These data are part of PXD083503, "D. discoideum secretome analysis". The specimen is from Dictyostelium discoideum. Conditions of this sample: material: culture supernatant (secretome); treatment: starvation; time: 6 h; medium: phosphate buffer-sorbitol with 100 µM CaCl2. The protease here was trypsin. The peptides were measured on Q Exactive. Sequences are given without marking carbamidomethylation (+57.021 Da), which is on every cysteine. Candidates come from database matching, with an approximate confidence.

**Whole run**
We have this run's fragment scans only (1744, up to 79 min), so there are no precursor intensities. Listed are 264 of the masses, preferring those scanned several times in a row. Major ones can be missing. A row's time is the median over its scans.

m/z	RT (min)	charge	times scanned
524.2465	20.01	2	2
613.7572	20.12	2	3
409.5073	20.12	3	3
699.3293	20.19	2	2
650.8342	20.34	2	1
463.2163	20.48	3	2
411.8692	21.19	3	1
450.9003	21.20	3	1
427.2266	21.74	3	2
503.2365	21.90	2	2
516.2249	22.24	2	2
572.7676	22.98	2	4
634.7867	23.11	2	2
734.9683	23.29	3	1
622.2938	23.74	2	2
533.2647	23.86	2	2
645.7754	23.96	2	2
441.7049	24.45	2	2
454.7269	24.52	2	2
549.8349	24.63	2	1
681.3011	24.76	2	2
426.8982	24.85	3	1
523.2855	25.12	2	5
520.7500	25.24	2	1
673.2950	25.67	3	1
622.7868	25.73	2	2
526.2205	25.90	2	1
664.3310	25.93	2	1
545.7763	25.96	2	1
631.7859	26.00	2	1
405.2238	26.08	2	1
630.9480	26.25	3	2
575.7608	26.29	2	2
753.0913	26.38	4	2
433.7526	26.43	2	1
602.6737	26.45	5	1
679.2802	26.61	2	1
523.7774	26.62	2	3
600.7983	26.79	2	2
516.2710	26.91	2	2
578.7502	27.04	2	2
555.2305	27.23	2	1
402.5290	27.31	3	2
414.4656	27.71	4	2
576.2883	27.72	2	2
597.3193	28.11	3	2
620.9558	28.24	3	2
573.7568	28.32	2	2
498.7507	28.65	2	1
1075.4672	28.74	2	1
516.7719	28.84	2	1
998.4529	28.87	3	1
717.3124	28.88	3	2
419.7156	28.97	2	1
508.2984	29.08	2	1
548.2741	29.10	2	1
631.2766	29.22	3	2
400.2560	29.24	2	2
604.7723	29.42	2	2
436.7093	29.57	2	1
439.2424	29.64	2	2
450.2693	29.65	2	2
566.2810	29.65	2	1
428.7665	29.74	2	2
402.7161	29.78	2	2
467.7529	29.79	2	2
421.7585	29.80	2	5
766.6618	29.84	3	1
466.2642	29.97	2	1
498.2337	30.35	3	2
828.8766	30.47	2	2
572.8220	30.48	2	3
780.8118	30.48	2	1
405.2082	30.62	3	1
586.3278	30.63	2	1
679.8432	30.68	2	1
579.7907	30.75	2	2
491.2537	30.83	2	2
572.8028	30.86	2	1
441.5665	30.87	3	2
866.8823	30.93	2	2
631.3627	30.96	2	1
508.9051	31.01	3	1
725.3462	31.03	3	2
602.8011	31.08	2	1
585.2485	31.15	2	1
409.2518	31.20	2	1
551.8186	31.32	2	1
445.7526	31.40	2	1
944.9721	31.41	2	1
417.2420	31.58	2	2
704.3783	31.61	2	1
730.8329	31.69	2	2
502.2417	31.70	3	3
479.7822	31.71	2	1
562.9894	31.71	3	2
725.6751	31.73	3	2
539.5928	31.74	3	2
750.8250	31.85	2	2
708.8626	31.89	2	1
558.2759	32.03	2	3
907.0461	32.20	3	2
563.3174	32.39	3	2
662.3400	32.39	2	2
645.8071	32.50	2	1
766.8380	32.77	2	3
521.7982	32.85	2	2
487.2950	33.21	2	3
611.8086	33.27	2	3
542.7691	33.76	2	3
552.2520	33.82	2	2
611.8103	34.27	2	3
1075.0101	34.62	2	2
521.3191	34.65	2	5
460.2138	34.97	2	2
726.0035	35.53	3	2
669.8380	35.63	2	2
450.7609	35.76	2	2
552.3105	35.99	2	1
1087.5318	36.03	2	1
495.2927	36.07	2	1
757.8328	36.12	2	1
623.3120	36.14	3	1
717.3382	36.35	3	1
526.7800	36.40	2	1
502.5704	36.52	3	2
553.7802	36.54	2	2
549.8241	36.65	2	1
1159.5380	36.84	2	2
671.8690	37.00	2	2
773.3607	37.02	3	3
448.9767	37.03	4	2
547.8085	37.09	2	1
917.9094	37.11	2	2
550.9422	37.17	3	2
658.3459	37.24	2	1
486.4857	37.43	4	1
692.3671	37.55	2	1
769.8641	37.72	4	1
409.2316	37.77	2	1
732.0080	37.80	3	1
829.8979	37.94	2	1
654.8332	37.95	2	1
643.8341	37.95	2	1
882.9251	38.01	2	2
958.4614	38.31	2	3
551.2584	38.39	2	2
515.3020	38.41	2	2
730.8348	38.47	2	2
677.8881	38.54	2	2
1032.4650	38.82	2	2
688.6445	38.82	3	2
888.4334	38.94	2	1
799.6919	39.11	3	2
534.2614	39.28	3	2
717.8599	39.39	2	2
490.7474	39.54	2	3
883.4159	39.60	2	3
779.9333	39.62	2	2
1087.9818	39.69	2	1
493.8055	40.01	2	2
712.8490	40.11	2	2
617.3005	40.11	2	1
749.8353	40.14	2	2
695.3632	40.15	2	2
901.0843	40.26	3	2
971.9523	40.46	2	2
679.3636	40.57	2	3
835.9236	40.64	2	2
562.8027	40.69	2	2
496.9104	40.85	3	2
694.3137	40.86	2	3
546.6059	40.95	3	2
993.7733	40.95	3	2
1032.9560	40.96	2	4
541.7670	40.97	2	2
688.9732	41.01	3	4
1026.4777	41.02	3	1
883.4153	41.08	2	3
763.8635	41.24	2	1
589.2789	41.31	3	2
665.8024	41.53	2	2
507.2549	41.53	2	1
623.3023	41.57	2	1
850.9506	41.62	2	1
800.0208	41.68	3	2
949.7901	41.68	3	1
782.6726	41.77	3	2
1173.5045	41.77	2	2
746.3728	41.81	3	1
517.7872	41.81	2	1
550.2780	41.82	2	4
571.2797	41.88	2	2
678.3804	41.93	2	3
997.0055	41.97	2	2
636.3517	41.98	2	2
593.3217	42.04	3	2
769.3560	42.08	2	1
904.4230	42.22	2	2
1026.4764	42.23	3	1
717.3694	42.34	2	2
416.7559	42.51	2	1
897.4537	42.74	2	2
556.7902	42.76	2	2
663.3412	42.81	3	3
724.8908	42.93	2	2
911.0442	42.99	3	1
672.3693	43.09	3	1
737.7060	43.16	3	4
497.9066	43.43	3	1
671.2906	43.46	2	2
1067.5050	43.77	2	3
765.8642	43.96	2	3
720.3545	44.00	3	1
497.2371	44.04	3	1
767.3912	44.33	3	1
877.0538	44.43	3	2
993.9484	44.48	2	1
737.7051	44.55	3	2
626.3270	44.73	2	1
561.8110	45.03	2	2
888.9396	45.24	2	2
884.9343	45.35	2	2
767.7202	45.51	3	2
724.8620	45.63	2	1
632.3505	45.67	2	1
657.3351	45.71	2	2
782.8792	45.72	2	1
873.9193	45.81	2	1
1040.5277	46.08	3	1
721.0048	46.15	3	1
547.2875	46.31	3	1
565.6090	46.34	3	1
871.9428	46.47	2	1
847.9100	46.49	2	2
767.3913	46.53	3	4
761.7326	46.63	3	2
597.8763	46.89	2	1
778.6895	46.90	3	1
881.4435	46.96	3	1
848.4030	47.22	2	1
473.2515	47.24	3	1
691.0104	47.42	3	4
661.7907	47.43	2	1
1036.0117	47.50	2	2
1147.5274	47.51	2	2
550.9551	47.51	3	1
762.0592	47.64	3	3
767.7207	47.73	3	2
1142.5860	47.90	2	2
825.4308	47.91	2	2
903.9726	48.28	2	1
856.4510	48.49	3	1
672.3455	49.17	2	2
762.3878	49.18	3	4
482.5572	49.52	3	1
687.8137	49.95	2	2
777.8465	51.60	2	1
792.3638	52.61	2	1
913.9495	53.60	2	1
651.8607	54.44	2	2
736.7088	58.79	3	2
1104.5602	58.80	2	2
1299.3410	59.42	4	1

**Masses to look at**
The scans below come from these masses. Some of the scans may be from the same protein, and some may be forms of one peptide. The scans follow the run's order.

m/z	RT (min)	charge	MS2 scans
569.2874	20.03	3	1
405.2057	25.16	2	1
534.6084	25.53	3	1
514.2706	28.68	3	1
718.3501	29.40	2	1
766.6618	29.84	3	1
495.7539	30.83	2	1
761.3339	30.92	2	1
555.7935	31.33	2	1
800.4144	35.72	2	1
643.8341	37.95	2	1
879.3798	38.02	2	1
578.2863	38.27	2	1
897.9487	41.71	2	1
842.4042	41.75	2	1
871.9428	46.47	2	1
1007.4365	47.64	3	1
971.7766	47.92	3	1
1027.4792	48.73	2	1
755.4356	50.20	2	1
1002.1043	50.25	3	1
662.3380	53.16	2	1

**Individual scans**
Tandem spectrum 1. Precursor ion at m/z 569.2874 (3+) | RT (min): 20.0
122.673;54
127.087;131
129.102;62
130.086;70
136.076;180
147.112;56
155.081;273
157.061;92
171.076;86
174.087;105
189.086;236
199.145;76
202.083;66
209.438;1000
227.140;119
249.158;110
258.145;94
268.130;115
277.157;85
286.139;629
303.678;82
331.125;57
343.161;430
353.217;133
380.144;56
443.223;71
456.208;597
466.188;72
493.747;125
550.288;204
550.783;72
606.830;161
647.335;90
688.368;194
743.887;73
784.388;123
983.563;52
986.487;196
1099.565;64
Identified fragments: y1 +K = 147.112, y5 = 647.335, y6 +H = 784.388, y7++ +T = 443.223, y8 +T = 986.487, y8++ = 493.747, y9 +L = 1099.565, y9++ = 550.288, y10++ +L = 606.830, y11++ +Y = 688.368, b2 +NS = 202.083, b3 +E = 331.125, y1-H2O = 129.102, y1-NH3 = 130.086, y2-H2O = 258.145, y12-H2O++ = 743.887, a2 = 174.087, int(SEY) = 380.144, imm(Y) = 136.076
Rank 1: NSEYLLTTHNKEEK
Confidence: very strong, 99%
Source protein: Putative lysozyme-like protein (alyL, Q54M35)

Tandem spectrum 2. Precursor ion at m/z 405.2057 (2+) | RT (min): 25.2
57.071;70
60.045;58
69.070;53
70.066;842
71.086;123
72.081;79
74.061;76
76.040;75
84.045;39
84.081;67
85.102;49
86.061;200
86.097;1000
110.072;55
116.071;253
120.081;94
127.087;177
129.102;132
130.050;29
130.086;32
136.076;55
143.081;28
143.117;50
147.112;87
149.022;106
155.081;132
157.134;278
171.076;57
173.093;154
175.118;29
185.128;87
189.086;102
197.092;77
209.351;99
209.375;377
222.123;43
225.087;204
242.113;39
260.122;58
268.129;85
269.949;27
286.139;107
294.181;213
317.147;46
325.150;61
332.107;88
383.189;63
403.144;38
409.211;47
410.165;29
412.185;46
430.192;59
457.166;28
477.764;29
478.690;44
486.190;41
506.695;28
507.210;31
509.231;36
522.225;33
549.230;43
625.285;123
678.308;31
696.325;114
Identified fragments: y1 +K = 147.112, y2 +F = 294.181, y3 +D = 409.211, y5 +TD = 625.285, y6 +A = 696.325, b2 +IA = 185.128, y1-H2O = 129.102, y1-NH3 = 130.086, y4-NH3 = 507.210, y6-H2O = 678.308, b4-H2O = 383.189, a2 = 157.134, int(TDD) = 332.107, int(ATDD) = 403.144, imm(T) = 74.061, imm(K-NH3) = 84.081, imm(L/I) = 86.097, imm(F) = 120.081
Rank 1: IATDDFK
Confidence: weak, 45%
Other possibilities: LATDDFK (weak, 45%)
Source protein: Peptidase S28 family protein (DDB_G0289749, Q54H23)

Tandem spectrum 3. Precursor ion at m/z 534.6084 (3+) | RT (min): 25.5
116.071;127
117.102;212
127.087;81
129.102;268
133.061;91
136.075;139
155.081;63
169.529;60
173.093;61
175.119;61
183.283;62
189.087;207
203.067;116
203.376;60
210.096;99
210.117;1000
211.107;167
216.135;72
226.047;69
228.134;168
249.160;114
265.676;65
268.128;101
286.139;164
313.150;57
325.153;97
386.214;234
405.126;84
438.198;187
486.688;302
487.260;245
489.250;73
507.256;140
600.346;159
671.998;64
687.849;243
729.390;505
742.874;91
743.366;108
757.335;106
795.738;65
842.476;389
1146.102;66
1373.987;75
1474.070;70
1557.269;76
Identified fragments: y1 +R = 175.119, y3 +PN = 386.214, y4 +T = 487.260, y5 +I = 600.346, y6 +E = 729.390, y7 +I = 842.476, y12++ = 687.849, b2 +VQ = 228.134, y13-H2O++ = 742.874, y13-NH3++ = 743.366, b2-NH3 = 211.107, int(TPN) = 313.150, int(SDDS) = 405.126
Rank 1: VQSDDSKIEITPNR
Confidence: very strong, 99%
Source protein: Putative lysozyme-like protein (alyL, Q54M35)

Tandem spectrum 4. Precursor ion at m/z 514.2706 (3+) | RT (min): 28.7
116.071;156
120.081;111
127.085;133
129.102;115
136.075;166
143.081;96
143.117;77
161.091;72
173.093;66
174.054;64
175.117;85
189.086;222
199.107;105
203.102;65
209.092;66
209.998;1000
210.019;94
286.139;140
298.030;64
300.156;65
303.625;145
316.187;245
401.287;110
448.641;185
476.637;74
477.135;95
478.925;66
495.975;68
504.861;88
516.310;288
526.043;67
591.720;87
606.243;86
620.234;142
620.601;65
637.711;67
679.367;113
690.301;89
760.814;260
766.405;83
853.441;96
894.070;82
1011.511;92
Identified fragments: y1 +R = 175.117, y3 +II = 401.287, y4 +D = 516.310, y5 +Y = 679.367, y6 +S = 766.405, y7 +S = 853.441, y9 +GT = 1011.511, b2 +TS = 189.086, a2 = 161.091, imm(Y) = 136.075
Rank 1: TSNKVGTSSYDIIR
Confidence: very strong, 99%
Source protein: Peptidase C39-like domain-containing protein (DDB_G0269716, Q55DB1)

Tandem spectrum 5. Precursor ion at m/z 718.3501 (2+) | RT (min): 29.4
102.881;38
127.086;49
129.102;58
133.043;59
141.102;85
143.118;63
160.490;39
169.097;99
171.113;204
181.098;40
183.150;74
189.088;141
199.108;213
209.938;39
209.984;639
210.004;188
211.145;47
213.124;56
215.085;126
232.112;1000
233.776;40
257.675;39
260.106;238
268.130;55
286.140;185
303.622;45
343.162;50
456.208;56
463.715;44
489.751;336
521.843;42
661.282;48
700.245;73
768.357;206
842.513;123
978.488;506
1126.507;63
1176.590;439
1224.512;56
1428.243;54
Identified fragments: y7 = 768.357, y9 +PI = 978.488, y9++ = 489.751, y11 +PT = 1176.590, b2 +CV = 260.106, y1-H2O = 129.102, a1 = 133.043, a2 = 232.112, int(PT-CO) = 171.113, int(PT-H2O) = 181.098, int(PI-CO) = 183.150, int(PT) = 199.108, int(PI) = 211.145
Rank 1: CVPTPITCSSSVK
Confidence: strong, 90%
Source protein: Protein psiF (psiF, Q7YSJ4)

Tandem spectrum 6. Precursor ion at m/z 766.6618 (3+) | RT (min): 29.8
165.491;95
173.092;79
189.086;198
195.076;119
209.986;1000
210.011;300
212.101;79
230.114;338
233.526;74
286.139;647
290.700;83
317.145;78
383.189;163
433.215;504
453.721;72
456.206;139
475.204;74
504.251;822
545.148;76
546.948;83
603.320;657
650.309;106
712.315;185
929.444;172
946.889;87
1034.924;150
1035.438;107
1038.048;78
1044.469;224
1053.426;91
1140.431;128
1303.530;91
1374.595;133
Identified fragments: y4 = 433.215, y5 +A = 504.251, y6 +V = 603.320, y8 +YY = 929.444, y9 +D = 1044.469, y12 +NSE = 1374.595, y18++ = 1034.924, b2 +TQ = 230.114, b3 +S = 317.145, b2-H2O = 212.101, b19-H2O++ = 1053.426
Rank 1: TQSCGDKFNSEDYYVAGSNR
Confidence: strong, 90%
Source protein: Putative lysozyme-like protein (alyL, Q54M35)

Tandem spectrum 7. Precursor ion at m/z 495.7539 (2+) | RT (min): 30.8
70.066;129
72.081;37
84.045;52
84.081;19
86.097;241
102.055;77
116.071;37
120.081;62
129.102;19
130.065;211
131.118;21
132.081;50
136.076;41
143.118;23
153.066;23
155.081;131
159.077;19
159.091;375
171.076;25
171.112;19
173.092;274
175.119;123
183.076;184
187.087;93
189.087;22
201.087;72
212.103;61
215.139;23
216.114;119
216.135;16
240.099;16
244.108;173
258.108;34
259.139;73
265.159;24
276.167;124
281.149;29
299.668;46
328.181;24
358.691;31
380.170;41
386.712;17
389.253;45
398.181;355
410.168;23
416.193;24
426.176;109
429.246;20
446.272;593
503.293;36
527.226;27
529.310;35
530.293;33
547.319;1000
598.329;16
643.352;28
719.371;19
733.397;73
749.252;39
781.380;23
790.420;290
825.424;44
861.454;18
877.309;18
Identified fragments: y1 +R = 175.119, y2 +T = 276.167, y3 +I = 389.253, y4 +G = 446.272, y5 +T = 547.319, y6 +W = 733.397, y7 +G = 790.420, y8 +A = 861.454, b2 +EA = 201.087, b3 +G = 258.108, y2-NH3 = 259.139, y4-NH3 = 429.246, y5-H2O = 529.310, y5-NH3 = 530.293, y5-H2O++ = 265.159, y6-NH3++ = 358.691, y7-H2O++ = 386.712, b2-H2O = 183.076, b3-H2O = 240.099, b4-H2O = 426.176, b5-H2O = 527.226, a1 = 102.055, a2 = 173.092, int(GI-CO) = 143.118, int(TG) = 159.077, int(GI) = 171.112, int(IT) = 215.139, int(GW-CO) = 216.114, int(GW) = 244.108, int(AGWT) = 416.193, imm(E-H2O) = 84.045, imm(L/I) = 86.097, imm(W) = 159.091
Rank 1: EAGWTGITR
Confidence: very strong, 99%
Source protein: NLP/P60 domain-containing protein (DDB_G0293366, Q54BX0)

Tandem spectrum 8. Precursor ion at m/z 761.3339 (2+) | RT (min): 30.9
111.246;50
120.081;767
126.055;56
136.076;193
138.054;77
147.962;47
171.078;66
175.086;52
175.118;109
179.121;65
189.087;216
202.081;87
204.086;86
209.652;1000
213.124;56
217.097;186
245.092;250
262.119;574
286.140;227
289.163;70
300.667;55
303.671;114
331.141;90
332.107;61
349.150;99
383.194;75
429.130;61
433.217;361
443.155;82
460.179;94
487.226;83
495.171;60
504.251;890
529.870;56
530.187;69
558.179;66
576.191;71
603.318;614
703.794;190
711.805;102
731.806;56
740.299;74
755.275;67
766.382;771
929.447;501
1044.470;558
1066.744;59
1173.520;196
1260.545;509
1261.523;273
Relative to scan 6, the neutral mass is about 776.31 Da lighter. Recurring here: scan 6's y4, y5, y6, y8 and y9.
Identified fragments: y1 +R = 175.118, y2 +N = 289.163, y4 +GS = 433.217, y5 +A = 504.251, y6 +V = 603.318, y7 +Y = 766.382, y8 +Y = 929.447, y9 +D = 1044.470, y10 +E = 1173.520, y11 +S = 1260.545, b2 +FN = 262.119, b3 +S = 349.150, y5-NH3 = 487.226, b2-NH3 = 245.092, b3-H2O = 331.141, b4-H2O = 460.179, b5-NH3 = 576.191, int(NS) = 202.081, int(SED) = 332.107, int(SEDY) = 495.171, imm(F) = 120.081, imm(Y) = 136.076
Rank 1: FNSEDYYVAGSNR
Confidence: very strong, 99%
Source protein: Putative lysozyme-like protein (alyL, Q54M35)

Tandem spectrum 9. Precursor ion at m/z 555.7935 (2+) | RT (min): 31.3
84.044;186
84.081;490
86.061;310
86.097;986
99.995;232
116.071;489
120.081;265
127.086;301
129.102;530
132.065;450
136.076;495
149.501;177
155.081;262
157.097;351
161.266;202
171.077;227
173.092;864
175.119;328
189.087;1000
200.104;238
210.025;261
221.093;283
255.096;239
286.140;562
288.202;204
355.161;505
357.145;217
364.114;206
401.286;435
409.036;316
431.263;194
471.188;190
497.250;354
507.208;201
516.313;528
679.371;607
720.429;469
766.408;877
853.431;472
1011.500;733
Against scan 4, this peptide measures about 430.22 Da lighter. Recurring here: scan 4's y1, y3, y4, y5, y6, y7 and y9.
Identified fragments: y1 +R = 175.119, y2 +I = 288.202, y3 +I = 401.286, y4 +D = 516.313, y5 +Y = 679.371, y6 +S = 766.408, y7 +S = 853.431, y9 +GT = 1011.500, b2 +VG = 157.097, y9-H2O++ = 497.250, a2 = 129.102, int(TS-H2O) = 171.077, int(TS) = 189.087, imm(L/I) = 86.097, imm(Y) = 136.076
Rank 1: VGTSSYDIIR
Confidence: very strong, 99%
Source protein: Peptidase C39-like domain-containing protein (DDB_G0269716, Q55DB1)

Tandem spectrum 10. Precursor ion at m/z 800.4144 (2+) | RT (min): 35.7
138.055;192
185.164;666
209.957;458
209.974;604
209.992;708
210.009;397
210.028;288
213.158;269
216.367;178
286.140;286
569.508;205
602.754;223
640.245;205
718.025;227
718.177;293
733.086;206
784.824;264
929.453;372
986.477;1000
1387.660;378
Identified fragments: y8 = 929.453, y9 +G = 986.477, y13 = 1387.660, b2 +VI = 213.158, a2 = 185.164
Rank 1: VISTNVGPNVDIEDK
Confidence: weak, 60%
Source protein: Putative lysozyme-like protein (alyL, Q54M35), if the peptide is right

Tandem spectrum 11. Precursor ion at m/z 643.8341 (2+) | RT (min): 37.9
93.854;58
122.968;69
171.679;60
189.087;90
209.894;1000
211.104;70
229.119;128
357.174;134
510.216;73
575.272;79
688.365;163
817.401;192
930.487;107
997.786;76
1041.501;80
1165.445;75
Identified fragments: y5 = 575.272, y6 +I = 688.365, y7 +E = 817.401, y8 +L = 930.487, b2 +ID = 229.119, b3 +Q = 357.174, b9 = 1041.501, b2-H2O = 211.104
Rank 1: IDQLEIDDVAR
Confidence: very strong, 99%
Source protein: Peptidase C39-like domain-containing protein (DDB_G0269716, Q55DB1)

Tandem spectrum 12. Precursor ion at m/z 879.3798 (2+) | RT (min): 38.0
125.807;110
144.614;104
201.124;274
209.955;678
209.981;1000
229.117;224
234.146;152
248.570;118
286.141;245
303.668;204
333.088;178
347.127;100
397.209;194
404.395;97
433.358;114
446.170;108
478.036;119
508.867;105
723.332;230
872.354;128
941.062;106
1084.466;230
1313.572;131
Identified fragments: y2 +SK = 234.146, y3 +Y = 397.209, y9 = 1084.466, b2 +DL = 229.117, b3 +G = 286.141, b4 +C = 446.170, a2 = 201.124, int(GCD) = 333.088
Rank 1: DLGCDINDNACLYSK
Confidence: strong, 90%
Source protein: Carboxylic ester hydrolase (DDB_G0291344, Q54ET7)

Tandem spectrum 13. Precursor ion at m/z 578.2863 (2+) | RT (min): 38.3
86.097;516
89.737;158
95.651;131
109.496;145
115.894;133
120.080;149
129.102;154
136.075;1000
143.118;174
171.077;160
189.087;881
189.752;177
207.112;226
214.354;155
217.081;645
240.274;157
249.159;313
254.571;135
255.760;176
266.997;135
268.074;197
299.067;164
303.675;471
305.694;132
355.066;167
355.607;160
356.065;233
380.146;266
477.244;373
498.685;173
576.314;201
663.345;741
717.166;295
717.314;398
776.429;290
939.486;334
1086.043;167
Identified fragments: y4 = 477.244, y5 +V = 576.314, y6 +S = 663.345, y7 +L = 776.429, y8 +Y = 939.486, b2 +SE = 217.081, b3 +Y = 380.146, y1-H2O = 129.102, a2 = 189.087, imm(L/I) = 86.097, imm(Y) = 136.075
Rank 1: SEYLSVGWSK
Confidence: very strong, 99%
Source protein: Uncharacterized protein (DDB_G0289285, Q54HR1)

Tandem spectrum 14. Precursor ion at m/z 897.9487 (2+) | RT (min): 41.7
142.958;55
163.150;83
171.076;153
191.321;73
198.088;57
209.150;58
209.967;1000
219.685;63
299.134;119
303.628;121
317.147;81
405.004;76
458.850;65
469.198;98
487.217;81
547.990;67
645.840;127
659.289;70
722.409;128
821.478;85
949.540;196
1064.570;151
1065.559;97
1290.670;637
Identified fragments: y6 = 722.409, y7 +V = 821.478, y8 +Q = 949.540, b3 +STQ = 317.147, b2-H2O = 171.076, b3-H2O = 299.134, b5-H2O = 487.217
Rank 1: STQSTPENQVFTSVLR via the M+1 peak
Confidence: moderate, 80%
Source protein: Lysosomal alpha-mannosidase (manA, P34098), if the peptide is right

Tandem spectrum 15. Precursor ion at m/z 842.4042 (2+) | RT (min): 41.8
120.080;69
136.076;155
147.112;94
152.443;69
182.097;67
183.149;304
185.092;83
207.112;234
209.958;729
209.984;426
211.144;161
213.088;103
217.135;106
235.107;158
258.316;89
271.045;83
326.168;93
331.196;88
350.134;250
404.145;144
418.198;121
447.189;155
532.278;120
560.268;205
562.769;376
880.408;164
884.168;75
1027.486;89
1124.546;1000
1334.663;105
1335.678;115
Identified fragments: y1 +K = 147.112, y8 = 880.408, y9 +F = 1027.486, y10 +P = 1124.546, y10++ = 562.769, y12 +PL = 1334.663, b2 +AY = 235.107, b3 +D = 350.134, b4 +P = 447.189, b5 +L = 560.268, a2 = 207.112, a5 = 532.278, int(PL-CO) = 183.149, int(DP-CO) = 185.092, int(PL) = 211.144, int(DP) = 213.088, int(DPL) = 326.168, imm(F) = 120.080, imm(Y) = 136.076, y12 isotope = 1335.678
Rank 1: AYDPLPFSCQSTAVK
Confidence: very strong, 99%
Source protein: Protein psiF (psiF, Q7YSJ4)

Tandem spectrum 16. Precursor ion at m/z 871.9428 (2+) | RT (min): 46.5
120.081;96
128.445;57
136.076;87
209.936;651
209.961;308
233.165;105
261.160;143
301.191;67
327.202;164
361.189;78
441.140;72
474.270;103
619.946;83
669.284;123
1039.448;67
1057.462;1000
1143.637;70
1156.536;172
Identified fragments: y6 = 669.284, y9 +PYQ = 1057.462, y10 +V = 1156.536, b2 +LF = 261.160, b4 +VN = 474.270, y9-H2O = 1039.448, a2 = 233.165, int(VNL) = 327.202, int(FVN) = 361.189, imm(F) = 120.081, imm(Y) = 136.076
Rank 1: LFVNLVPYQTSSCSK
Confidence: strong, 90%
Source protein: Uncharacterized protein (DDB_G0279955, Q54W28)

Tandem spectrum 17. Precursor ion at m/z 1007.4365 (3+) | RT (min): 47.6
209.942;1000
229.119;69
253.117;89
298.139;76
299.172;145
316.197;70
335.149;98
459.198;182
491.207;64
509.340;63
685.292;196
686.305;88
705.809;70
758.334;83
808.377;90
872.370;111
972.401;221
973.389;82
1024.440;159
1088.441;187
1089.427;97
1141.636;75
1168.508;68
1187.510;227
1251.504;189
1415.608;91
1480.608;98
Identified fragments: y2 +CR = 335.149, y4++ +M[Oxidation]L = 298.139, y5 +Y = 758.334, y6 +N = 872.370, y8 +SE = 1088.441, y9 +Y = 1251.504, y19++ = 1168.508, b3 +AVQ = 299.172, b4 +C = 459.198, b6 +PE = 685.292, y6-CH4SO = 808.377, y9-CH4SO = 1187.510
Rank 1: AVQCPEPGQDCSVIDIYSENYM[Oxidation]LCR
Confidence: strong, 90%
Source protein: NLP/P60 domain-containing protein (DDB_G0293366, Q54BX0)

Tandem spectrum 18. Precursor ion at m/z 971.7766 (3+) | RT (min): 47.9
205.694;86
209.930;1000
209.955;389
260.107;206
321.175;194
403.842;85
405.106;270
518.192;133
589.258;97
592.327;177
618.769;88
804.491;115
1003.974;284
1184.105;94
Identified fragments: y3 +SSK = 321.175, y6 +TAV = 592.327, y8 +IV = 804.491, b2 +VC = 260.107, int(CED) = 405.106, int(CEDL) = 518.192
Rank 1: VCEDLFGSPYCQWTDNHIVTAVSSK
Confidence: weak, 60%
Source protein: Putative lysozyme-like protein (alyL, Q54M35), if the peptide is right

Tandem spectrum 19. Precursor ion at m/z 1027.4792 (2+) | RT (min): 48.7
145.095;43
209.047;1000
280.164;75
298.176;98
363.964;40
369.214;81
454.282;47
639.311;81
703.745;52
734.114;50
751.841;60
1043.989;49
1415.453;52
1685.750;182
Identified fragments: y5 = 639.311, y14 = 1685.750, b3 +SPL = 298.176, b4 +A = 369.214, b3-H2O = 280.164
Rank 1: SPLAPSPWSDVYDATYER
Confidence: weak, 60%
Source protein: Carboxylic ester hydrolase (DDB_G0291344, Q54ET7), if the peptide is right

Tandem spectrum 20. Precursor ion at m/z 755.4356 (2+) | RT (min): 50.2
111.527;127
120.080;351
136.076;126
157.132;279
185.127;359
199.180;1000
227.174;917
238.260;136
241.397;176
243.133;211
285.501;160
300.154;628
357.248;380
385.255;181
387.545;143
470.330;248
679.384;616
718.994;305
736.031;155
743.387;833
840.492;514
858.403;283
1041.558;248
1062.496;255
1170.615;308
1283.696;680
Identified fragments: y3 +PIK = 357.248, y4 +L = 470.330, y7 +PWS = 840.492, y9 +SN = 1041.558, y10 +E = 1170.615, y11 +I = 1283.696, b2 +II = 227.174, a2 = 199.180, int(IE) = 243.133
Rank 1: IIIESNPWSLPIK
Confidence: very strong, 99%
Source protein: Carboxylic ester hydrolase (DDB_G0291344, Q54ET7)

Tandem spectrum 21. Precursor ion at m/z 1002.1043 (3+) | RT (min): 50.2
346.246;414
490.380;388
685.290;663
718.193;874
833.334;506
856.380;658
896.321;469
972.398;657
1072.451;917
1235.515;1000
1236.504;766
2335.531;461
Against scan 17, the neutral mass is about 16.00 Da lighter. Recurring here: scan 17's b6. Shifted by that mass: that scan's y6 to 856.380, y8 to 1072.451, y9 to 1235.515.
Identified fragments: y6 = 856.380, y8 +SE = 1072.451, y9 +Y = 1235.515, b6 = 685.290
Rank 1: AVQCPEPGQDCSVIDIYSENYMLCR
Confidence: weak, 60%
Source protein: NLP/P60 domain-containing protein (DDB_G0293366, Q54BX0), if the peptide is right

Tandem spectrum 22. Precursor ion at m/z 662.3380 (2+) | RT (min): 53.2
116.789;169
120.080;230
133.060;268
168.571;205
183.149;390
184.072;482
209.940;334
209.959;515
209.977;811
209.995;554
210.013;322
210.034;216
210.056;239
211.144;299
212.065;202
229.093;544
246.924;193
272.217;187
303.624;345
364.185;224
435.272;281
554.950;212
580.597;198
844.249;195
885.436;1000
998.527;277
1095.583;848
Identified fragments: y3 +IFR = 435.272, y7 = 885.436, y8 +L = 998.527, y9 +P = 1095.583, b2 +NN = 229.093, b2-NH3 = 212.065, imm(F) = 120.080
Rank 1: NNPLSTFDIFR
Confidence: strong, 90%
Source protein: Uncharacterized protein DDB_G0290387 (DDB_G0290387, Q54G58)

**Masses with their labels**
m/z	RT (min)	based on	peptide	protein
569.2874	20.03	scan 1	NSEYLLTTHNKEEK	alyL
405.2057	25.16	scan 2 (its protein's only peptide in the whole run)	IATDDFK (I or L uncertain)	Peptidase S28 family protein (Q54H23) (rests on one peptide)
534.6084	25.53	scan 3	VQSDDSKIEITPNR	alyL
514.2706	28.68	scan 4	TSNKVGTSSYDIIR	Peptidase C39-like domain-containing protein (Q55DB1)
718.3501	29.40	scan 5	CVPTPITCSSSVK	psiF
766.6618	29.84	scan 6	TQSCGDKFNSEDYYVAGSNR	alyL
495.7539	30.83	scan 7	EAGWTGITR	NLP/P60 domain-containing protein (Q54BX0)
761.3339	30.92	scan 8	FNSEDYYVAGSNR	alyL
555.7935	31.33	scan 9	VGTSSYDIIR	Peptidase C39-like domain-containing protein (Q55DB1)
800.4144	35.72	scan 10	VISTNVGPNVDIEDK (uncertain)	alyL, if the peptide is right
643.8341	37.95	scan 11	IDQLEIDDVAR	Peptidase C39-like domain-containing protein (Q55DB1)
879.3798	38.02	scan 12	DLGCDINDNACLYSK	Carboxylic ester hydrolase (Q54ET7)
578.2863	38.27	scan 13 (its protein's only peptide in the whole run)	SEYLSVGWSK	Uncharacterized protein (Q54HR1) (rests on one peptide)
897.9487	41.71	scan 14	STQSTPENQVFTSVLR via the M+1 peak (uncertain)	manA, if the peptide is right
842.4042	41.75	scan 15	AYDPLPFSCQSTAVK	psiF
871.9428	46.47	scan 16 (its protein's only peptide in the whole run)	LFVNLVPYQTSSCSK	Uncharacterized protein (Q54W28) (rests on one peptide)
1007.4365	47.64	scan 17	AVQCPEPGQDCSVIDIYSENYM[Oxidation]LCR	NLP/P60 domain-containing protein (Q54BX0)
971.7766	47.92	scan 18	VCEDLFGSPYCQWTDNHIVTAVSSK (uncertain)	alyL, if the peptide is right
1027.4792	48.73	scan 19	SPLAPSPWSDVYDATYER (uncertain)	Carboxylic ester hydrolase (Q54ET7), if the peptide is right
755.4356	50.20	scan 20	IIIESNPWSLPIK	Carboxylic ester hydrolase (Q54ET7)
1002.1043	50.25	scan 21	AVQCPEPGQDCSVIDIYSENYMLCR (uncertain)	NLP/P60 domain-containing protein (Q54BX0), if the peptide is right
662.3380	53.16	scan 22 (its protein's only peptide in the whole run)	NNPLSTFDIFR	DDB_G0290387 (rests on one peptide)

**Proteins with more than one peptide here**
- Scans 1, 3, 6 and 8: 4 peptides of Putative lysozyme-like protein (alyL, Q54M35). These scans cover residues 39-72 and 84-97 of its 572 residues. Scans 10 and 18 may belong here too.
- Scans 4, 9 and 11: 3 peptides of Peptidase C39-like domain-containing protein (DDB_G0269716, Q55DB1). These scans cover residues 58-82 of its 348 residues.
- Scans 5 and 15: 2 peptides of Protein psiF (psiF, Q7YSJ4). These scans cover residues 572-584 and 625-639 of its 708 residues.
- Scans 7 and 17: 2 peptides of NLP/P60 domain-containing protein (DDB_G0293366, Q54BX0). These scans cover residues 89-97 and 149-173 of its 176 residues. Scan 21 may belong here too.
- Scans 12 and 20: 2 peptides of Carboxylic ester hydrolase (DDB_G0291344, Q54ET7). These scans cover residues 227-239 and 254-268 of its 526 residues. Scan 19 may belong here too.